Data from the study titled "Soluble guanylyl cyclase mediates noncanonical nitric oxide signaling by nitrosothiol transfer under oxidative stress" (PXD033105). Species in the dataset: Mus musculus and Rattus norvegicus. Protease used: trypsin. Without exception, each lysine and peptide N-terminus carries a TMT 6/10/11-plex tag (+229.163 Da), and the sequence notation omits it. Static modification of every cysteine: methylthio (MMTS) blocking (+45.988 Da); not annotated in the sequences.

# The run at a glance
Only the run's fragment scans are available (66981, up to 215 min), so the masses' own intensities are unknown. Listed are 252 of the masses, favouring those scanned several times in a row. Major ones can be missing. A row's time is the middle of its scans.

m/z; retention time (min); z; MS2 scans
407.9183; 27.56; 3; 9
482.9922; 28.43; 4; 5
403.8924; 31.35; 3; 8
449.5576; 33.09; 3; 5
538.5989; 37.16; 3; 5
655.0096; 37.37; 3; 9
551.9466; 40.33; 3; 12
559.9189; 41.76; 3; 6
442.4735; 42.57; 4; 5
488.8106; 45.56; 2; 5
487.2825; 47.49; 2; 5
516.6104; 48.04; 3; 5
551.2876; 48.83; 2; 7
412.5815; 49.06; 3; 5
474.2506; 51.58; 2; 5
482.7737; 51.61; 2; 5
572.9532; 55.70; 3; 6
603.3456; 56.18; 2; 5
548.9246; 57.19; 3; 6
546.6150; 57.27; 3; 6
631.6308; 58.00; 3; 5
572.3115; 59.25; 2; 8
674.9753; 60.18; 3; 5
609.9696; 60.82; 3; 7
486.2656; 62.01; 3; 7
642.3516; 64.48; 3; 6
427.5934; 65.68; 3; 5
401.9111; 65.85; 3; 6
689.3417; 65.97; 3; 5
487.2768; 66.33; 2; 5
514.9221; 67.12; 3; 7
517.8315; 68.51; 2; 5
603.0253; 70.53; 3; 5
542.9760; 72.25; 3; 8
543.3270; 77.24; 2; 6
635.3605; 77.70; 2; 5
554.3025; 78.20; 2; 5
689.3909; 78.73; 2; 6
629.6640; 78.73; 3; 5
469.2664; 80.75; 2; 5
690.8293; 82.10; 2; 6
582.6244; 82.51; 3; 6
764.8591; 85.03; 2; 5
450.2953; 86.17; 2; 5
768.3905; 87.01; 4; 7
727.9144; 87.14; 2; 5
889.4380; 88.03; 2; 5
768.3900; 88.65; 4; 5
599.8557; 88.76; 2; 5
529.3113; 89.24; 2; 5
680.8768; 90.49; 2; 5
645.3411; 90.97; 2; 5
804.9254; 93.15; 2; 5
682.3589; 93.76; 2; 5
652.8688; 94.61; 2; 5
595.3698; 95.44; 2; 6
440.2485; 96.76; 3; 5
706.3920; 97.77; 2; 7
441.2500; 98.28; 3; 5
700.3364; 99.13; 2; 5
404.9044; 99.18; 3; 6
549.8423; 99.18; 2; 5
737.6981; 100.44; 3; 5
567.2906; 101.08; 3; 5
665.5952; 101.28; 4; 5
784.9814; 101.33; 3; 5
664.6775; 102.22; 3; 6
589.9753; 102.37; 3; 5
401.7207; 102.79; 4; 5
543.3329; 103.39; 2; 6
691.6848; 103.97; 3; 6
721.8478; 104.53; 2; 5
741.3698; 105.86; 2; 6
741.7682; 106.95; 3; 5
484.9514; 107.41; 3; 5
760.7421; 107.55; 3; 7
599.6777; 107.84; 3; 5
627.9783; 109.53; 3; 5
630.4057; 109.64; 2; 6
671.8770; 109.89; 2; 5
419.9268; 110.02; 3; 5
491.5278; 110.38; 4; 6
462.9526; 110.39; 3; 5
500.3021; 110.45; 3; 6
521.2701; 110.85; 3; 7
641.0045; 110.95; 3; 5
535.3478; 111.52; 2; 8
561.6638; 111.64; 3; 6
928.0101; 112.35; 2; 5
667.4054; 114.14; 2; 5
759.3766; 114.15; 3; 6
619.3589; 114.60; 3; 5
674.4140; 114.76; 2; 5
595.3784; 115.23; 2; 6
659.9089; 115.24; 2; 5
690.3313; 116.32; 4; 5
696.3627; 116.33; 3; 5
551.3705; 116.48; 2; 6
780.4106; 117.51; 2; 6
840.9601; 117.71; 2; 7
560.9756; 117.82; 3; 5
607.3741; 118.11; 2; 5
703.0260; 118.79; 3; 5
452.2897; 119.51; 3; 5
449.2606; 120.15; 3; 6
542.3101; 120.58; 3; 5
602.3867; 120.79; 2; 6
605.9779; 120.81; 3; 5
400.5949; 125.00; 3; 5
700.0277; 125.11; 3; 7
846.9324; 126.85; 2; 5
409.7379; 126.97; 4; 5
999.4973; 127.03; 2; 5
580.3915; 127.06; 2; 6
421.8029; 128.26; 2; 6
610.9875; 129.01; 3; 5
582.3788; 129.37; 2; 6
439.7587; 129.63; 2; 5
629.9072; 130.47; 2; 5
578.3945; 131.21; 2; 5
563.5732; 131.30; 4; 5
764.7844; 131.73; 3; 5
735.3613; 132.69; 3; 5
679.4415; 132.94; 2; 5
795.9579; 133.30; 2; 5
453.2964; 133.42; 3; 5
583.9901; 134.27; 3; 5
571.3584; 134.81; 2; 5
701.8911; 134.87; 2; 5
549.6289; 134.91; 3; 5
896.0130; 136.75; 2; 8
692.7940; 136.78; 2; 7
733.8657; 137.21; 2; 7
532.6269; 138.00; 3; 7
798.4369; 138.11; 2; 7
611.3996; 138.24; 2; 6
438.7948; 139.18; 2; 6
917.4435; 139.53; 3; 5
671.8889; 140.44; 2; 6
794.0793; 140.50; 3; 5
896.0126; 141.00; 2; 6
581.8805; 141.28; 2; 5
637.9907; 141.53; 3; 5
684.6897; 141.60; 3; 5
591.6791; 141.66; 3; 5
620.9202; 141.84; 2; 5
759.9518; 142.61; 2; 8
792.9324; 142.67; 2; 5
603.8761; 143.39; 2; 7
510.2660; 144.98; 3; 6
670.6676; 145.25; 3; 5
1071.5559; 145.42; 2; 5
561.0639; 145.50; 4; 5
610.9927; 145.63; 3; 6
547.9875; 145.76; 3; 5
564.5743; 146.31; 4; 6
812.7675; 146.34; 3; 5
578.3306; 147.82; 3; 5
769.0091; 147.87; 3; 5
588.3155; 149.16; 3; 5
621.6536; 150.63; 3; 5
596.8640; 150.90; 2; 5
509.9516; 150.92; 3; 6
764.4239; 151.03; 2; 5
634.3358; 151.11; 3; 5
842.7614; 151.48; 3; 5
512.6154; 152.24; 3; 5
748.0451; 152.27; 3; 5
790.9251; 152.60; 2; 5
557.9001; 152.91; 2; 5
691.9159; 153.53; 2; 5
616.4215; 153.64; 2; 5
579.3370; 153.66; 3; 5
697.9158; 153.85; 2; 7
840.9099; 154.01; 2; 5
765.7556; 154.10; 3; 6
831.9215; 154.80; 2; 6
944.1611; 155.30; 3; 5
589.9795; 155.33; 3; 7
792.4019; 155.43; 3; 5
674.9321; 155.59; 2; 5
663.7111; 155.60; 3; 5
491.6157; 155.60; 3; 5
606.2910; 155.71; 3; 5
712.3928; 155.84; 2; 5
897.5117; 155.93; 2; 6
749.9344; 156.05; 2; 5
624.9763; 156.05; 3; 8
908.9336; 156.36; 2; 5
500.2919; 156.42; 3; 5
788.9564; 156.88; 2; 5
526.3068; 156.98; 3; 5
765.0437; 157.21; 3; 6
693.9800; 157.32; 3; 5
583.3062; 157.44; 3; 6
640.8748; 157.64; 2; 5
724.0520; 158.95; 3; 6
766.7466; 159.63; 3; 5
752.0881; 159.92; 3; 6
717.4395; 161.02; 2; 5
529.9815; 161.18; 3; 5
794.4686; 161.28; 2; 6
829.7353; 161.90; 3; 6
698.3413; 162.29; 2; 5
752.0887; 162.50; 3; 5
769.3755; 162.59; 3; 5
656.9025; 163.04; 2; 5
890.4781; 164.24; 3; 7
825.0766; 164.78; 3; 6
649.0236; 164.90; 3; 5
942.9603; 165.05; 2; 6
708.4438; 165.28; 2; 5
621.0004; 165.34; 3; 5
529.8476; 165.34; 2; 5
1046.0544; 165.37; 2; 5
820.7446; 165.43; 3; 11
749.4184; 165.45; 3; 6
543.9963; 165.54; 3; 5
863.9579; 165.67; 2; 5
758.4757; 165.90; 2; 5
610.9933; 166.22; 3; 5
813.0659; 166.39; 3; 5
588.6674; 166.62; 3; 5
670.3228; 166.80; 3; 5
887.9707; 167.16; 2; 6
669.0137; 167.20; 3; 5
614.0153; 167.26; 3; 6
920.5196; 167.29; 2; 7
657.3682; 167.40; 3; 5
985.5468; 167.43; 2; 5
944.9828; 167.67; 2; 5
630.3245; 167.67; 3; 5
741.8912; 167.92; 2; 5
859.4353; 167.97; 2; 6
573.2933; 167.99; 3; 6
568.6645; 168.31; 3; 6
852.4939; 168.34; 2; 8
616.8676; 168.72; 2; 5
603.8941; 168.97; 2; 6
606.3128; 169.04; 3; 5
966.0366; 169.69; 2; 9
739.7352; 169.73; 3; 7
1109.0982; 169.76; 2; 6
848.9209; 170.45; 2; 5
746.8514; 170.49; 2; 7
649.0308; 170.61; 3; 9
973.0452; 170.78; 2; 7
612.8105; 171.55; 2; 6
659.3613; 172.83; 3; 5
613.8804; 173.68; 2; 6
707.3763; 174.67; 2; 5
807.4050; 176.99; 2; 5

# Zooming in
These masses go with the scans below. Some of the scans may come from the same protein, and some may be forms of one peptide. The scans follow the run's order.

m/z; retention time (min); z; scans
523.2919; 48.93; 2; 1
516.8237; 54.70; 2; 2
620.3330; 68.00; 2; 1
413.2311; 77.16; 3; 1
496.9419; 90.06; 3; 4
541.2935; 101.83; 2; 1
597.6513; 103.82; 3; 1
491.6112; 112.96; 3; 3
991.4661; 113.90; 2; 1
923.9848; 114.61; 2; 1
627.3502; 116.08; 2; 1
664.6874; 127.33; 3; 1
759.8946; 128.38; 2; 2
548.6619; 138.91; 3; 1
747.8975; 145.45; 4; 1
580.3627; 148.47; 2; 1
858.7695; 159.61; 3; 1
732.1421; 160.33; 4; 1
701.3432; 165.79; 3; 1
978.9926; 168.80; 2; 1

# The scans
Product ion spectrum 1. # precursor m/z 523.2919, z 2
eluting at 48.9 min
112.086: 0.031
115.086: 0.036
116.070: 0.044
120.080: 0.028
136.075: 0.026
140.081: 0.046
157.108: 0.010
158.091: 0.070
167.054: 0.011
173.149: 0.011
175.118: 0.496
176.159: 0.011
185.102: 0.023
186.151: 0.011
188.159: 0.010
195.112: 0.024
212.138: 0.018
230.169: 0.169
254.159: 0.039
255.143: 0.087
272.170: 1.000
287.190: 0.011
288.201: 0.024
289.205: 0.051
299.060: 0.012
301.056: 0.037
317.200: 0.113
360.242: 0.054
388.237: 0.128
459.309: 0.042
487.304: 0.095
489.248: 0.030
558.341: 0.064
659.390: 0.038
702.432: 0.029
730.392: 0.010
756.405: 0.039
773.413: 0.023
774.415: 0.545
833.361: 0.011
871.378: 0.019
Labelled peaks:
272.170 → y2
774.415 → b6
175.118 → y1
230.169 → tag ion
388.237 → b2
317.200 → b1
487.304 → b3
255.143 → y2-NH3
158.091 → y1-NH3
558.341 → b4
360.242 → a2
289.205 → a1
459.309 → a3
756.405 → b6-H2O
254.159 → y2-H2O
659.390 → b5
112.086 → imm. R-NH3
157.108 → y1-H2O
Rank 1: SAVATDPR, probability 0.99
Protein: Centromere protein V (Cenpv, D4A9A3, Rattus norvegicus)

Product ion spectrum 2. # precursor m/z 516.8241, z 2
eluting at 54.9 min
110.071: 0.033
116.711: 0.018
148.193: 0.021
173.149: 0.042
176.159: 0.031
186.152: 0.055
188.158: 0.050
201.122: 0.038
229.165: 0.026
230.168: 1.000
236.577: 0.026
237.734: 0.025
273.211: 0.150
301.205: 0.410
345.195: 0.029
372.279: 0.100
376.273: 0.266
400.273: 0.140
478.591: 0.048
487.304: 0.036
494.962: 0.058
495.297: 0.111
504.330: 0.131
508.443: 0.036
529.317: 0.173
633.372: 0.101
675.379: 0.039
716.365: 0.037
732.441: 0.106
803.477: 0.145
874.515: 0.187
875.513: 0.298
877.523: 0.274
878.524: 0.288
Labelled peaks: none made
Rank 1: unassigned

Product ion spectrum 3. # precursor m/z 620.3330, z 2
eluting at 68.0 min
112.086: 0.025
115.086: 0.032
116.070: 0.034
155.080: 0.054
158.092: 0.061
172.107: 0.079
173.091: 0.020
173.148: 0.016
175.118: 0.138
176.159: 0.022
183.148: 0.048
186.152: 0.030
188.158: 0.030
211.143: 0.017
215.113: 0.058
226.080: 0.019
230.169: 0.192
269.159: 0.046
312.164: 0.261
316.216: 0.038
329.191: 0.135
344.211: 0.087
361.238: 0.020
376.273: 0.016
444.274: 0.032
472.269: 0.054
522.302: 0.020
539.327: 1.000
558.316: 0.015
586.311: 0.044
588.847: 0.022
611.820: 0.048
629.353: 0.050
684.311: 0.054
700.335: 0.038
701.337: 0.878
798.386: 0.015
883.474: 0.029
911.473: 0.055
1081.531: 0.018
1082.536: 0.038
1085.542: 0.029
Labelled peaks:
539.327 → y5
701.337 → b4
312.164 → y3-NH3
230.169 → tag ion
175.118 → y1
329.191 → y3
344.211 → b1
158.092 → y1-NH3
215.113 → y2-NH3
911.473 → b6
472.269 → b2
684.311 → b4-NH3
155.080 → internal PG
611.820 → parent-NH3++
183.148 → internal PL-CO
586.311 → b3
316.216 → a1
444.274 → a2
883.474 → a6
112.086 → imm. R-NH3
522.302 → y5-NH3
211.143 → internal PL
798.386 → b5
558.316 → a3
Rank 1: NQNDPLPGR, probability 0.99
Protein: Cold shock domain-containing protein E1 (Csde1, P18395, Rattus norvegicus)

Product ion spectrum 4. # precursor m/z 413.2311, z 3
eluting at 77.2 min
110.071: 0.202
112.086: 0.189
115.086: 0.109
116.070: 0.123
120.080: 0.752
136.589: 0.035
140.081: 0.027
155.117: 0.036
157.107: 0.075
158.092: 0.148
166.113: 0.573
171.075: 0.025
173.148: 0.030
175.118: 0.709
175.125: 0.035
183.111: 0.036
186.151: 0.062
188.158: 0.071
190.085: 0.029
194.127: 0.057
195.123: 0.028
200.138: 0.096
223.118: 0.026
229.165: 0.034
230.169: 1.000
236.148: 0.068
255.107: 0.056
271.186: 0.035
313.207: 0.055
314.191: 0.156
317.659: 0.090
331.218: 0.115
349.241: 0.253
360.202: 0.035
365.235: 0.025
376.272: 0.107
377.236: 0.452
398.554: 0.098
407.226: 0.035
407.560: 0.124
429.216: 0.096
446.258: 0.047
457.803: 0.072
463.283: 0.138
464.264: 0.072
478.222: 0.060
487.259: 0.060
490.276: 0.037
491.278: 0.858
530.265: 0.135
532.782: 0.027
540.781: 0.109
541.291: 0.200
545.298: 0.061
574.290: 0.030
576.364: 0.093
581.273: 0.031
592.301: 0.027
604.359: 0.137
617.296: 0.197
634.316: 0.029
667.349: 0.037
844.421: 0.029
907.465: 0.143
Labelled peaks:
230.169 → tag ion
491.278 → b2
120.080 → imm. F
175.118 → y1
166.113 → y2++
377.236 → b1
349.241 → a1
617.296 → y5-NH3
112.086 → imm. R-NH3
314.191 → y2-NH3
158.092 → y1-NH3
907.465 → b6
463.283 → a2
604.359 → b3
530.265 → y4-NH3
331.218 → y2
429.216 → y3-NH3
576.364 → a3
157.107 → y1-H2O
313.207 → y2-H2O
407.226 → parent-H2O+++
634.316 → y5
844.421 → y7-NH3
Rank 1: FNISTDRR, probability 0.99
Protein: Cold shock domain-containing protein E1 (Csde1, P18395, Rattus norvegicus)

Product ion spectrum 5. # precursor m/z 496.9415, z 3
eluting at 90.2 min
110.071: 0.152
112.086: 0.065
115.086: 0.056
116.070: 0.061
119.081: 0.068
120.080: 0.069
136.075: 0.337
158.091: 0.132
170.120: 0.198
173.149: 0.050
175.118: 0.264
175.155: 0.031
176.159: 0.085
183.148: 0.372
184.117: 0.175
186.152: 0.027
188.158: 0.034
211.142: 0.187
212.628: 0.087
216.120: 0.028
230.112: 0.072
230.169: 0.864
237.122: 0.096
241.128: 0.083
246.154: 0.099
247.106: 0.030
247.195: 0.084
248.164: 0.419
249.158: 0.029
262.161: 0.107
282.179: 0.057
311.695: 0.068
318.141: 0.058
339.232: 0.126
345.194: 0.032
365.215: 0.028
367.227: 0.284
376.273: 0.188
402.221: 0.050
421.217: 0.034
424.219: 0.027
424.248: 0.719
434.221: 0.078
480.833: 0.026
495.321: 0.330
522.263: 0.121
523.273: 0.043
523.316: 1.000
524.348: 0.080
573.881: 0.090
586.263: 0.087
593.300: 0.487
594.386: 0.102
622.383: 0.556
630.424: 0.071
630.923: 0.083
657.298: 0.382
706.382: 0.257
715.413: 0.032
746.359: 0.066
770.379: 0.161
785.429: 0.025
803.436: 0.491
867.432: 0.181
Labelled peaks:
523.316 → b3
230.169 → tag ion
424.248 → b2
622.383 → b4
803.436 → y7-CH4SO
593.300 → y5-CH4SO
657.298 → y5
183.148 → internal PL-CO
136.075 → imm. Y
495.321 → a3
367.227 → b1
175.118 → y1
706.382 → y6-CH4SO
211.142 → internal PL
867.432 → y7
184.117 → b1++
770.379 → y6
110.071 → imm. H
158.091 → y1-NH3
339.232 → a1
522.263 → y4-CH4SO
262.161 → b3++
594.386 → a4
212.628 → b2++
586.263 → y4
434.221 → y7++
311.695 → b4++
112.086 → imm. R-NH3
282.179 → internal PLA
402.221 → y7-CH4SO++
421.217 → y3-CH4SO
Rank 1: HGVVPLATYM(ox)R, probability 0.99
Protein: Large ribosomal subunit protein eL21 (Rpl21, O09167, Mus musculus)

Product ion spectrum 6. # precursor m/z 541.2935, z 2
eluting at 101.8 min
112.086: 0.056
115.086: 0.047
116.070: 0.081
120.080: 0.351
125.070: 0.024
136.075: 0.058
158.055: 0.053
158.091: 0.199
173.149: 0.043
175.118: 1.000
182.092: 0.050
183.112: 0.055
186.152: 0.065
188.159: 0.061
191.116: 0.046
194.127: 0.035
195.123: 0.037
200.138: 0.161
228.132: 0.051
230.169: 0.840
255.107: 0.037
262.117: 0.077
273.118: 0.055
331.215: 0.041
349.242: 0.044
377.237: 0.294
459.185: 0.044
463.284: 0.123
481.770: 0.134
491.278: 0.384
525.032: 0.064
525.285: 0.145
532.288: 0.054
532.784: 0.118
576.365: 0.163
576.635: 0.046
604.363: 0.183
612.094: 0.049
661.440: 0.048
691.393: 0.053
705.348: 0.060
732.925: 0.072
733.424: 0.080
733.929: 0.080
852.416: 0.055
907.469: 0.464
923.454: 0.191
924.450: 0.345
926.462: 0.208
Relative to scan 4, this peptide measures about 156.10 Da lighter. The peaks in common include that scan's b1, b2, b3, b6 and y1.
Labelled peaks:
175.118 → y1
230.169 → tag ion
907.469 → b6
491.278 → b2
120.080 → imm. F
377.237 → b1
158.091 → y1-NH3
604.363 → b3
576.365 → a3
200.138 → internal NI-CO
463.284 → a2
532.784 → parent-NH3++
705.348 → y6
112.086 → imm. R-NH3
273.118 → y2-NH3
532.288 → parent-H2O++
691.393 → b4
228.132 → internal NI
349.242 → a1
Rank 1: FNISTDR, probability 0.85; or something unlisted, probability 0.15
Protein: Cold shock domain-containing protein E1 (Csde1, P18395, Rattus norvegicus)

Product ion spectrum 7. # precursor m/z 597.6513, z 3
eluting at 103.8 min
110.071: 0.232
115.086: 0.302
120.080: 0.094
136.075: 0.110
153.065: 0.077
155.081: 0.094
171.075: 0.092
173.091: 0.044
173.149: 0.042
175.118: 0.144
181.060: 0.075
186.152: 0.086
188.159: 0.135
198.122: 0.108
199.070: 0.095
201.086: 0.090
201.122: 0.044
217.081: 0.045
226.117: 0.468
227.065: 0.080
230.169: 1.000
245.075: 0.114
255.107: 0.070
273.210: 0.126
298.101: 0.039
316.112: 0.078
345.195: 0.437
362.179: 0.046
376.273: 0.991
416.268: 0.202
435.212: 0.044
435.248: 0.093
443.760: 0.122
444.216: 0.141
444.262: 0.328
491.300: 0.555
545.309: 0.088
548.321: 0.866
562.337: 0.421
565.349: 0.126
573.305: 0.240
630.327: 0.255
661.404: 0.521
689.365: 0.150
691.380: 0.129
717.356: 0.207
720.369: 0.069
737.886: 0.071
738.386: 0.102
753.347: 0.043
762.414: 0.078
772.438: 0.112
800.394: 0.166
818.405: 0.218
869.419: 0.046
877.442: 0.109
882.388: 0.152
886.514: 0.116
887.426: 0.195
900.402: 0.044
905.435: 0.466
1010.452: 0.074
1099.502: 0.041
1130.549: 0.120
Labelled peaks:
230.169 → tag ion
376.273 → y1
548.321 → y3
491.300 → y2
661.404 → y4
226.117 → internal PQ
905.435 → b7
345.195 → b1
444.262 → b2
630.327 → b4
573.305 → b3
818.405 → b6
717.356 → b5
416.268 → a2
887.426 → b7-H2O
800.394 → b6-H2O
689.365 → a5
443.760 → y6++
1130.549 → b9
886.514 → y6
772.438 → y5-NH3
877.442 → a7
198.122 → internal PQ-CO
435.248 → y6-NH3++
545.309 → a3
Rank 1: DVEGSTSPQIGDK, probability 0.99
Protein: Cold shock domain-containing protein E1 (Csde1, P18395, Rattus norvegicus)

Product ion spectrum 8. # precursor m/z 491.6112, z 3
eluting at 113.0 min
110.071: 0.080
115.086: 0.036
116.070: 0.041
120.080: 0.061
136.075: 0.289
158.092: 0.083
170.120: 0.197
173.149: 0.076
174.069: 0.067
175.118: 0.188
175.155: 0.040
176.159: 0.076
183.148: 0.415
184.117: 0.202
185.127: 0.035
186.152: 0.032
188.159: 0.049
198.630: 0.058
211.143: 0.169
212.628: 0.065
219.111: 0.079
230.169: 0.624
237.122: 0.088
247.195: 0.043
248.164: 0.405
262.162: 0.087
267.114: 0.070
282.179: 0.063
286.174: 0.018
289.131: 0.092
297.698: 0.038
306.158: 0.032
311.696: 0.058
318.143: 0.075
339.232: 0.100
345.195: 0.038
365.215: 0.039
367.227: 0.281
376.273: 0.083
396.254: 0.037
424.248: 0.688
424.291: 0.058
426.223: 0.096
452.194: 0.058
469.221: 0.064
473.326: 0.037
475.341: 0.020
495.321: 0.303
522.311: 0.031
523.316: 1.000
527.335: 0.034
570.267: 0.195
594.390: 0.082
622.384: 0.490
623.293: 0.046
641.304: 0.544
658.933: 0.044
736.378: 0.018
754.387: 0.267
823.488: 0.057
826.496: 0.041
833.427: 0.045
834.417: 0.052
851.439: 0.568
Compared with scan 5, the neutral mass is about 15.99 Da lighter. Shared peaks include scan 5's b1++, b2, b2++, b3, b3++, b4, b4++ and y1. Shifted by that mass, divided by the ion's charge: scan 5's y4 to 570.267, y5 to 641.304, y6 to 754.387, y7 to 851.439, y7++ to 426.223.
Labelled peaks:
523.316 → b3
424.248 → b2
230.169 → tag ion
851.439 → y7
641.304 → y5
622.384 → b4
183.148 → internal PL-CO
495.321 → a3
136.075 → imm. Y
367.227 → b1
754.387 → y6
184.117 → b1++
570.267 → y4
175.118 → y1
211.143 → internal PL
339.232 → a1
426.223 → y7++
289.131 → y2-NH3
262.162 → b3++
158.092 → y1-NH3
594.390 → a4
110.071 → imm. H
212.628 → b2++
469.221 → y3
282.179 → internal PLA
311.696 → b4++
452.194 → y3-NH3
834.417 → y7-NH3
623.293 → y5-H2O
833.427 → y7-H2O
396.254 → a2
185.127 → internal LA
306.158 → y2
286.174 → internal LAT
736.378 → y6-H2O
Rank 1: HGVVPLATYMR, probability 0.99
Protein: Large ribosomal subunit protein eL21 (Rpl21, O09167, Mus musculus)

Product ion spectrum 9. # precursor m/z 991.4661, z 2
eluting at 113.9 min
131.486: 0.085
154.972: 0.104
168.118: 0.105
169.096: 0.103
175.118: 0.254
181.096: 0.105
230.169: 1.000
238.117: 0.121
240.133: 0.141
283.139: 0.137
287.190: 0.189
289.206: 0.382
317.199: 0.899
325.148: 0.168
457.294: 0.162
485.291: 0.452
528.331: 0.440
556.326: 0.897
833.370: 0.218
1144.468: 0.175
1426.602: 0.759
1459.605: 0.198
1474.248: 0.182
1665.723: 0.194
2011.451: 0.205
Labelled peaks:
230.169 → tag ion
317.199 → b1
556.326 → b4
1426.602 → y13
485.291 → b3
528.331 → a4
289.206 → a1
175.118 → y1
833.370 → y16++
1665.723 → y16
1144.468 → y10
457.294 → a3
240.133 → internal PAA
283.139 → internal PGQ
169.096 → internal PA
Rank 1: SPAAPGQSPTGSVCYER, probability 0.90
Protein: Cold shock domain-containing protein E1 (Csde1, P18395, Rattus norvegicus)

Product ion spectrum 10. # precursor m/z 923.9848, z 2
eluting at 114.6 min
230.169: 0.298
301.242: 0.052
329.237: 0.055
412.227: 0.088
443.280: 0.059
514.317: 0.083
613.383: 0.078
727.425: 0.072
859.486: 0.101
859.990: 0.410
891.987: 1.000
Labelled peaks:
891.987 → parent-CH4SO++
230.169 → tag ion
412.227 → y4-CH4SO
514.317 → b3
613.383 → b4
727.425 → b5
443.280 → b2
329.237 → b1
301.242 → a1
Rank 1: VNAVNPTVVM(ox)TPM(ox)GR, probability 0.90
Protein: L-xylulose reductase (Dcxr, Q920P0, Rattus norvegicus)

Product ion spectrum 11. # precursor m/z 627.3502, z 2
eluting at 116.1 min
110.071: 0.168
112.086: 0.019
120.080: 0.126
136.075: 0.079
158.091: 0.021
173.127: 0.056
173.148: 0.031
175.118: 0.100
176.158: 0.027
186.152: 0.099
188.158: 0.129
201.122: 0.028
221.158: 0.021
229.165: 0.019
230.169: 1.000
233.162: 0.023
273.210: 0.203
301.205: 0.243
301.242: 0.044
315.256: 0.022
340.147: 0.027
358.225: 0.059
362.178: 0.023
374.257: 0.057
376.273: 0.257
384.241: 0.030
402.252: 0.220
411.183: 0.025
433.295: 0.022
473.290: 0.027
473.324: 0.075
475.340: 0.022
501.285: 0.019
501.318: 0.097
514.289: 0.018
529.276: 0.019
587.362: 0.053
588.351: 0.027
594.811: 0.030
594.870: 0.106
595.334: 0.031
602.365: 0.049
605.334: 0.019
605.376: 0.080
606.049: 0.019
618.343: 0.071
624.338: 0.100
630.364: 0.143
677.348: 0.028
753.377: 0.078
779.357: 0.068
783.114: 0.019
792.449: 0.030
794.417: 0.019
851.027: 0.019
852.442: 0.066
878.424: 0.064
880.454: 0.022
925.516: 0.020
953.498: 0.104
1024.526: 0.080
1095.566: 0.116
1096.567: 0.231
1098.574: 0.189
Labelled peaks:
230.169 → tag ion
376.273 → y1
301.205 → b1
402.252 → b2
273.210 → a1
630.364 → b4
953.498 → y6
624.338 → y3
501.318 → b3
753.377 → y4
473.324 → a3
618.343 → parent-H2O++
779.357 → b5
852.442 → y5
878.424 → b6
374.257 → a2
602.365 → a4
384.241 → b2-H2O
475.340 → y2
Rank 1: ATVECVK, probability 0.99
Protein: Cold shock domain-containing protein E1 (Csde1, P18395, Rattus norvegicus)

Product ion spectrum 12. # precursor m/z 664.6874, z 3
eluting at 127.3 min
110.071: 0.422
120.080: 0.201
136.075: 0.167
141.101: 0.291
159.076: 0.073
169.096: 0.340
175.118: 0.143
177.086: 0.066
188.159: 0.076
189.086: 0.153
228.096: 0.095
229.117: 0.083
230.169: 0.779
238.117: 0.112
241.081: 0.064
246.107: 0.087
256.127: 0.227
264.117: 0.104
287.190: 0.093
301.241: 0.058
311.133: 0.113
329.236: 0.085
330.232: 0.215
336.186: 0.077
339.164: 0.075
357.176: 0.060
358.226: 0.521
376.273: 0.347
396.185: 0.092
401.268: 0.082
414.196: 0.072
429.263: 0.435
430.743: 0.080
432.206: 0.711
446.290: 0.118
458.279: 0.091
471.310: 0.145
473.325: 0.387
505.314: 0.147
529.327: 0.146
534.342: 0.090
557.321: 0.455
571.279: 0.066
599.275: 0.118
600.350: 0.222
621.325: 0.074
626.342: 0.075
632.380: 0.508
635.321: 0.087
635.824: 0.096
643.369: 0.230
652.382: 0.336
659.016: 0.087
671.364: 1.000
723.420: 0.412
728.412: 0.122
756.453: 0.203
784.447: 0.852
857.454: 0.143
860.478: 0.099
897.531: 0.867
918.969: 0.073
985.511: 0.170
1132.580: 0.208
Labelled peaks:
230.169 → tag ion
358.226 → b1
110.071 → imm. H
723.420 → y4
376.273 → y1
652.382 → y3
600.350 → b3
330.232 → a1
1132.580 → b7
120.080 → imm. F
985.511 → b6
505.314 → y2
471.310 → b2
857.454 → b5
728.412 → b4
860.478 → y5
635.824 → b8++ 13C
635.321 → b8++
659.016 → parent-NH3+++
430.743 → y5++
Rank 1: QLEQEQFHAFEK, probability 0.99
Protein: STAM-binding protein (Stambp, Q8R424, Rattus norvegicus)

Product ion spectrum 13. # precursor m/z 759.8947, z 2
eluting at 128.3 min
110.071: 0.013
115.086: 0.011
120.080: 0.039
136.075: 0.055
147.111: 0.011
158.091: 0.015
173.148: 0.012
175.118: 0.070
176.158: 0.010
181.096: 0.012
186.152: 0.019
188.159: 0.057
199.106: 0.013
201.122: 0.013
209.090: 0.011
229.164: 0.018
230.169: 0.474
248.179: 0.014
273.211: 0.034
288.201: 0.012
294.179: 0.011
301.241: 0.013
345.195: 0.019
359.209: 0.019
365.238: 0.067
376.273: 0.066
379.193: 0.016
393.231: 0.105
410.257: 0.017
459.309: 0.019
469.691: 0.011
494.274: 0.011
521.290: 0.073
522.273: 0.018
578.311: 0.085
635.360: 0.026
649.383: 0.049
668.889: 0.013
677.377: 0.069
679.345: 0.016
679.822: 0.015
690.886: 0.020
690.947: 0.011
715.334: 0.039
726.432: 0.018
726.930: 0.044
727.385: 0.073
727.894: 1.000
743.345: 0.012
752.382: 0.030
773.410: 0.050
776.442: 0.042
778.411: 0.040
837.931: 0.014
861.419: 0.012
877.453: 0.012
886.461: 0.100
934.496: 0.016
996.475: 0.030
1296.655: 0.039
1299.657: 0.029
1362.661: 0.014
Labelled peaks:
727.894 → parent-CH4SO++
230.169 → tag ion
393.231 → b1
578.311 → b3
521.290 → b2
677.377 → b4
365.238 → a1
376.273 → y1
136.075 → imm. Y
649.383 → a4
776.442 → b5
778.411 → y5-CH4SO
996.475 → b7
459.309 → y2-CH4SO
679.345 → y4-CH4SO
934.496 → y7-CH4SO
743.345 → y4
Rank 1: YQGVVCAM(ox)K, probability 0.99
Protein: Cold shock domain-containing protein E1 (Csde1, P18395, Rattus norvegicus)

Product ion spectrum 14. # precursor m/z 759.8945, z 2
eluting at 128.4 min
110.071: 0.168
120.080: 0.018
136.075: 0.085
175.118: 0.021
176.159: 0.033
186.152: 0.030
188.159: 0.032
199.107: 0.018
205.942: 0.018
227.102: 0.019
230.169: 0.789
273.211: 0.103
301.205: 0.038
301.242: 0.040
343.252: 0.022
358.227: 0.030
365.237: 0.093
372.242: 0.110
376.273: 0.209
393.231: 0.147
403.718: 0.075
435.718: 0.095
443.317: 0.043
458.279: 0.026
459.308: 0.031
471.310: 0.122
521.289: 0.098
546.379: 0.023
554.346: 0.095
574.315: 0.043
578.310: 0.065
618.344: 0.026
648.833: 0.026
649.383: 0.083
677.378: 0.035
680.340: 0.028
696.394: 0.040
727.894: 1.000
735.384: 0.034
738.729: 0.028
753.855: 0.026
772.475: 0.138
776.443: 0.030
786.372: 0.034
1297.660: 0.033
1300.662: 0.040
Same precursor as scan 13 and at about the same time. Shared peaks include that scan's b1, b2, b3, b4, b5 and y1.
Labelled peaks:
727.894 → parent-CH4SO++
230.169 → tag ion
376.273 → y1
393.231 → b1
521.289 → b2
365.237 → a1
136.075 → imm. Y
649.383 → a4
578.310 → b3
677.378 → b4
459.308 → y2-CH4SO
776.443 → b5
Rank 1: YQGVVCAM(ox)K, probability 0.99
Protein: Cold shock domain-containing protein E1 (Csde1, P18395, Rattus norvegicus)

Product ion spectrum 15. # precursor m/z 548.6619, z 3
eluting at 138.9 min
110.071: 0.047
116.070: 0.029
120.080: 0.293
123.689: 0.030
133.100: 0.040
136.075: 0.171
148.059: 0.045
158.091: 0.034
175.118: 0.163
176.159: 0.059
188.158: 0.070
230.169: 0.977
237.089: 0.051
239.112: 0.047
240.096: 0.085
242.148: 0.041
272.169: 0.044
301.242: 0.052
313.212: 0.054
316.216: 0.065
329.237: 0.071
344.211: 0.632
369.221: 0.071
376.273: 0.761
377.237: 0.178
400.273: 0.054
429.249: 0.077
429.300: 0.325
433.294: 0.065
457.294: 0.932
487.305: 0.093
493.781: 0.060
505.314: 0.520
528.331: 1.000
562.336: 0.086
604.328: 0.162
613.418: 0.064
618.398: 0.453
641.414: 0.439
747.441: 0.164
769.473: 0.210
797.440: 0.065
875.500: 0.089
Labelled peaks:
528.331 → b3
230.169 → tag ion
457.294 → b2
376.273 → y1
344.211 → b1
505.314 → y2
618.398 → y3
641.414 → b4
429.300 → a2
769.473 → b5
747.441 → y4
487.305 → y2-H2O
875.500 → y5
429.249 → y5-H2O++
316.216 → a1
613.418 → a4
242.148 → internal IQ
Rank 1: NIAIQQELEK, probability 0.99
Protein: STAM-binding protein (Stambp, Q8R424, Rattus norvegicus)

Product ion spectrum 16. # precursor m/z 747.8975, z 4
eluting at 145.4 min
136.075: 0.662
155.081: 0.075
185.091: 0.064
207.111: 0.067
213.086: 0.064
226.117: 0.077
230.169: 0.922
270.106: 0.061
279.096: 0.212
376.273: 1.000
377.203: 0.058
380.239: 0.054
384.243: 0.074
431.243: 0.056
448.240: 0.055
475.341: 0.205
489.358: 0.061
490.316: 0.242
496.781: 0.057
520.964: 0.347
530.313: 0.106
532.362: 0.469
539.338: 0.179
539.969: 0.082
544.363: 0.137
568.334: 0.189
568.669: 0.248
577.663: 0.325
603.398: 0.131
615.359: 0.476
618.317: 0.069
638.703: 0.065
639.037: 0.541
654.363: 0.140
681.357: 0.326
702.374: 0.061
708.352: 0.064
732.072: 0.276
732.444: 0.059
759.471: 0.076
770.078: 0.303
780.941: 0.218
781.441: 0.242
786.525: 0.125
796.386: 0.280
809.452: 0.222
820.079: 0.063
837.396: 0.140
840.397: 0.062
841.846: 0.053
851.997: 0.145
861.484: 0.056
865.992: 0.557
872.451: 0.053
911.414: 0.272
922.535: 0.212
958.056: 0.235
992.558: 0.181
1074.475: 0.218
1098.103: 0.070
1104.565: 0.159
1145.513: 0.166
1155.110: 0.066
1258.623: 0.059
Labelled peaks:
376.273 → y1
230.169 → tag ion
136.075 → imm. Y
865.992 → b10++
639.037 → b12+++
615.359 → b11+++
532.362 → y3
520.964 → b8+++
681.357 → y4
577.663 → b10+++
770.078 → b15+++
796.386 → y5
911.414 → y6
781.441 → b8++ 13C
958.056 → b12++
809.452 → b9++
780.941 → b8++
1074.475 → y7
279.096 → internal YD
922.535 → b11++
475.341 → y2
1145.513 → y8
539.969 → b9+++
759.471 → b3
380.239 → b3++
Rank 1: GKDKEAEDGIIAYDDCGVK, probability 0.99
Protein: Cold shock domain-containing protein E1 (Csde1, P18395, Rattus norvegicus)

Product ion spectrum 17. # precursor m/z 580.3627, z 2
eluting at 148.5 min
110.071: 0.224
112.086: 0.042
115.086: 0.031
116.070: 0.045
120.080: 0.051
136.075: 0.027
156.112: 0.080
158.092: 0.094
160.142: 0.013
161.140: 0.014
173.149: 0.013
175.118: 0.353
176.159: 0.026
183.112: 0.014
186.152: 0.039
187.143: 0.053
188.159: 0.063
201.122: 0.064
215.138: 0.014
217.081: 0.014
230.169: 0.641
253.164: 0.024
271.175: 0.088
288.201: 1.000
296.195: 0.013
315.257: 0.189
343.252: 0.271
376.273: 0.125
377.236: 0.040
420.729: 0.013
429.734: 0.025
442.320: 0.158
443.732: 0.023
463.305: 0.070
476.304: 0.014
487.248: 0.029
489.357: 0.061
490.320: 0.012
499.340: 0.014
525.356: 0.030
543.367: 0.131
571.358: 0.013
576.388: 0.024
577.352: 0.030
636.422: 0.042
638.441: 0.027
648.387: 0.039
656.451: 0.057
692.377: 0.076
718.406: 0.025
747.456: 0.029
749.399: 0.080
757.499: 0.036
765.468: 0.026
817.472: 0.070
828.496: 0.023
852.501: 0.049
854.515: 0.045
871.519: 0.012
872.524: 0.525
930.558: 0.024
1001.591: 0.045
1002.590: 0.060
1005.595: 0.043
Labelled peaks:
288.201 → y2
230.169 → tag ion
872.524 → b6
175.118 → y1
343.252 → b1
315.257 → a1
442.320 → b2
543.367 → b3
158.092 → y1-NH3
271.175 → y2-NH3
817.472 → y7
201.122 → internal VT
656.451 → b4
187.143 → internal TI-CO
854.515 → b6-H2O
112.086 → imm. R-NH3
757.499 → b5
525.356 → b3-H2O
487.248 → y4-NH3
638.441 → b4-H2O
718.406 → y6
183.112 → internal VT-H2O
215.138 → internal TI
217.081 → internal TD
571.358 → parent-H2O++
Rank 1: IVTITDLR, probability 0.99
Protein: STAM-binding protein (Stambp, Q8R424, Rattus norvegicus)

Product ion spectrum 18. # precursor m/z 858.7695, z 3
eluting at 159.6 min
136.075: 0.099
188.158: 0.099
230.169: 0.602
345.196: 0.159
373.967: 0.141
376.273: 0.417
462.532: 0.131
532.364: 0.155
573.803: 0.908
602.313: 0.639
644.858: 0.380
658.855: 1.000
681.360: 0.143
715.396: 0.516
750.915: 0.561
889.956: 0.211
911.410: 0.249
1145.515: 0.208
Relative to scan 16, the neutral mass is about 414.27 Da lighter. The peaks in common include that scan's y1, y3, y4, y6 and y8. Moved by the same mass, divided by the ion's charge: that scan's b3 to 345.196 (b1 here), b8++ to 573.803 (b6++ here), b9++ to 602.313 (b7++ here), b10++ to 658.855 (b8++ here), b11++ to 715.396 (b9++ here).
Labelled peaks:
658.855 → b8++
573.803 → b6++
602.313 → b7++
230.169 → tag ion
750.915 → b10++
715.396 → b9++
376.273 → y1
911.410 → y6
889.956 → b12++
1145.515 → y8
345.196 → b1
532.364 → y3
681.360 → y4
136.075 → imm. Y
Rank 1: DKEAEDGIIAYDDCGVK, probability 0.99
Protein: Cold shock domain-containing protein E1 (Csde1, P18395, Rattus norvegicus)

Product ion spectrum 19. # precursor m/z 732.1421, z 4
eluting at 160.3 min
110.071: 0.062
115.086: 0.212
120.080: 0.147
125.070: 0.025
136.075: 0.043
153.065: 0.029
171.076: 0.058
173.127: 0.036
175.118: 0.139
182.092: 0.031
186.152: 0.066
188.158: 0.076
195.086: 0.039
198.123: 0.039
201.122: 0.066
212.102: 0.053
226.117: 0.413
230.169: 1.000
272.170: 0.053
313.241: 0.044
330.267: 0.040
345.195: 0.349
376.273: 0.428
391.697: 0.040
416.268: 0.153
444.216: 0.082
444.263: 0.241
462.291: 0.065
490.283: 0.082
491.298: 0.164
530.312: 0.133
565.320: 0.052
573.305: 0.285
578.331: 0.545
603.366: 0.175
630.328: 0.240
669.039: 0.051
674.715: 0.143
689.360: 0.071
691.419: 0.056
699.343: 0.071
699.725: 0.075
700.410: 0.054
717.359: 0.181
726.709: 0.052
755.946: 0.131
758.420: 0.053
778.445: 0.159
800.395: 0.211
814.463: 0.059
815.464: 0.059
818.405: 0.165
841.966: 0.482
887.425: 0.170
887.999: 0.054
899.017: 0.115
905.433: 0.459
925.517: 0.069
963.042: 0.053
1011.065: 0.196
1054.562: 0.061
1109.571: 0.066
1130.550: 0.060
Against scan 7, the neutral mass is about 1134.61 Da heavier. The peaks in common include that scan's b3, b4, b5, b6, b7, b9, y1 and y2. Moved by the same mass, divided by the ion's charge: scan 7's y6++ to 1011.065 (y14++ here).
Labelled peaks:
230.169 → tag ion
578.331 → y3
841.966 → y11++
905.433 → b7
376.273 → y1
226.117 → internal PQ
345.195 → b1
573.305 → b3
444.263 → b2
630.328 → b4
800.395 → b6-H2O
1011.065 → y14++
717.359 → b5
887.425 → b7-H2O
818.405 → b6
491.298 → y2
778.445 → y5
416.268 → a2
120.080 → imm. F
530.312 → internal GDK
755.946 → y9++
699.343 → b5-H2O
689.360 → a5
925.517 → y6
201.122 → internal SI
1109.571 → b17-NH3++
1054.562 → y7
1130.550 → b9
691.419 → y4
198.123 → internal PQ-CO
173.127 → internal SI-CO
Rank 1: DVEGSTSPQIGDKVEFSISDK, probability 0.99
Protein: Cold shock domain-containing protein E1 (Csde1, P18395, Rattus norvegicus)

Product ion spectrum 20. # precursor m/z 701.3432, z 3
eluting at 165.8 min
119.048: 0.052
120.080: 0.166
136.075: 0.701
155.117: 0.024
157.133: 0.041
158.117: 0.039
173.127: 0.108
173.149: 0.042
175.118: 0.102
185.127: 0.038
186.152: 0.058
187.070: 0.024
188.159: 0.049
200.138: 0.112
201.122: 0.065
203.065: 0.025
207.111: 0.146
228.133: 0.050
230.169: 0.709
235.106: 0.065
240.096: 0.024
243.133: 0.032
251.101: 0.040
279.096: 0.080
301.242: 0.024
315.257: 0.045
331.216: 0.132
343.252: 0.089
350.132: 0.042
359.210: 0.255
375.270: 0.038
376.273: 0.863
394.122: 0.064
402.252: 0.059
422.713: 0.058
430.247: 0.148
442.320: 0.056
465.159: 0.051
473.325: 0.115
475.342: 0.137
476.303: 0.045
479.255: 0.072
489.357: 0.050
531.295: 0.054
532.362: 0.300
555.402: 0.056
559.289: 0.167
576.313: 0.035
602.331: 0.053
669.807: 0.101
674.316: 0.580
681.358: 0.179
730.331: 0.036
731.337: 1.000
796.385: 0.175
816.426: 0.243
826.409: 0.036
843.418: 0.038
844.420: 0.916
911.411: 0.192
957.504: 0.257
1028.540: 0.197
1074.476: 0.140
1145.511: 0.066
Relative to scan 18, this peptide measures about 472.28 Da lighter. Shared peaks include that scan's y1, y3, y4, y6 and y8.
Labelled peaks:
731.337 → b5
844.420 → b6
376.273 → y1
230.169 → tag ion
136.075 → imm. Y
674.316 → b4
532.362 → y3
957.504 → b7
359.210 → b1
816.426 → a6
1028.540 → b8
911.411 → y6
681.358 → y4
796.385 → y5
559.289 → b3
430.247 → b2
207.111 → internal AY-CO
1074.476 → y7
475.342 → y2
331.216 → a1
279.096 → internal YD
1145.511 → y8
235.106 → internal AY
394.122 → internal YDD
402.252 → a2
531.295 → a3
465.159 → internal AYDD
350.132 → internal AYD
157.133 → internal IA-CO
251.101 → internal YD-CO
185.127 → internal IA
826.409 → b6-H2O
Rank 1: EAEDGIIAYDDCGVK, probability 0.99
Protein: Cold shock domain-containing protein E1 (Csde1, P18395, Rattus norvegicus)

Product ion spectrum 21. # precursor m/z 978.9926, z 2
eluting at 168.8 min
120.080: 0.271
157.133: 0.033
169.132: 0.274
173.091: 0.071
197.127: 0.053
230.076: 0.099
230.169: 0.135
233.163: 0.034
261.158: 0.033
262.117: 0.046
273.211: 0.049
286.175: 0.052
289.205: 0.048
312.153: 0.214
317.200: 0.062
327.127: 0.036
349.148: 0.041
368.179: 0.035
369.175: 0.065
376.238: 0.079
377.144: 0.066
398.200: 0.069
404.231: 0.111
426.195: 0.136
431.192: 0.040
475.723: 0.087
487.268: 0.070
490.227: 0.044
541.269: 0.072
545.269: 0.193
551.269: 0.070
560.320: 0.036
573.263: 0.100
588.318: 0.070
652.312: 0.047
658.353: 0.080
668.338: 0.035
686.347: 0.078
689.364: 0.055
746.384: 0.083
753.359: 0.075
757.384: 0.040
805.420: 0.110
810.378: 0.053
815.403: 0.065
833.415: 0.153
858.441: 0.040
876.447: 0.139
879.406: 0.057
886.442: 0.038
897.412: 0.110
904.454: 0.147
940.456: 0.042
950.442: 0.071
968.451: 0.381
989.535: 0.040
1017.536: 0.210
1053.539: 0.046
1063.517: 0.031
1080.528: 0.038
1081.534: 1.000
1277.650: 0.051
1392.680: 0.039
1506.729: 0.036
Labelled peaks:
1081.534 → b9
968.451 → b8
169.132 → internal PV-CO
120.080 → imm. F
312.153 → internal PVD
1017.536 → b9-CH4SO
833.415 → b7-CH4SO
904.454 → b8-CH4SO
876.447 → y9
426.195 → internal PVDGG
230.169 → tag ion
404.231 → b2
897.412 → b7
573.263 → internal PVDGGF
230.076 → internal DGG
746.384 → b6-CH4SO
376.238 → a2
753.359 → b5
173.091 → y2-H2O
950.442 → b8-H2O
487.268 → b3-CH4SO
551.269 → b3
588.318 → b4-CH4SO
377.144 → internal DGGF
369.175 → internal PVDG
317.200 → b1
879.406 → b7-H2O
689.364 → b5-CH4SO
810.378 → b6
197.127 → internal PV
286.175 → y3-H2O
1277.650 → b11
289.205 → a1
652.312 → b4
1053.539 → a9
262.117 → internal GGF
940.456 → a8
858.441 → y9-H2O
989.535 → y10
1392.680 → b12
1506.729 → b14
233.163 → internal FL-CO
261.158 → internal FL
1063.517 → b9-H2O
Rank 1: SSM(ox)TTGSALPVDGGFLAT, probability 0.99
Protein: L-xylulose reductase (Dcxr, Q920P0, Rattus norvegicus)

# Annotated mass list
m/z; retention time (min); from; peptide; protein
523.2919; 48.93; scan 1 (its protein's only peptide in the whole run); SAVATDPR; Cenpv (rests on one peptide)
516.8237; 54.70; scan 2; unlabelled; -
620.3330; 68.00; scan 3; NQNDPLPGR; Csde1
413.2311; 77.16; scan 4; FNISTDRR; Csde1
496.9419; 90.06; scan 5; HGVVPLATYM(ox)R; Rpl21
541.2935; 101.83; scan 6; FNISTDR; Csde1
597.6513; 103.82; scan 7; DVEGSTSPQIGDK; Csde1
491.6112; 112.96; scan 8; HGVVPLATYMR; Rpl21
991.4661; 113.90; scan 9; SPAAPGQSPTGSVCYER; Csde1
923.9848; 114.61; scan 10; VNAVNPTVVM(ox)TPM(ox)GR; Dcxr
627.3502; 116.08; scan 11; ATVECVK; Csde1
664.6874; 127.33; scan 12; QLEQEQFHAFEK; Stambp
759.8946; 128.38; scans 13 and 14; YQGVVCAM(ox)K; Csde1
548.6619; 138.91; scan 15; NIAIQQELEK; Stambp
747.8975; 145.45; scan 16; GKDKEAEDGIIAYDDCGVK; Csde1
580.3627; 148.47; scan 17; IVTITDLR; Stambp
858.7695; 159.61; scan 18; DKEAEDGIIAYDDCGVK; Csde1
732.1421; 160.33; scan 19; DVEGSTSPQIGDKVEFSISDK; Csde1
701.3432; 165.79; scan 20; EAEDGIIAYDDCGVK; Csde1
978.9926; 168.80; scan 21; SSM(ox)TTGSALPVDGGFLAT; Dcxr

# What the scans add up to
- Scans 3, 4, 6, 7, 9, 11, 13, 14, 16, 18, 19 and 20: 11 peptides of Cold shock domain-containing protein E1 (Csde1, P18395, Rattus norvegicus). These scans cover residues 116-132, 186-194, 278-286, 318-325, 449-467, 476-496 and 676-682 of its 798 residues.
- Scans 10 and 21: 2 peptides of L-xylulose reductase (Dcxr, Q920P0, Rattus norvegicus). These scans cover residues 174-188 and 227-244 of its 244 residues.
- Scans 12, 15 and 17: 3 peptides of STAM-binding protein (Stambp, Q8R424, Rattus norvegicus). These scans cover residues 135-144, 156-167 and 417-424 of its 424 residues.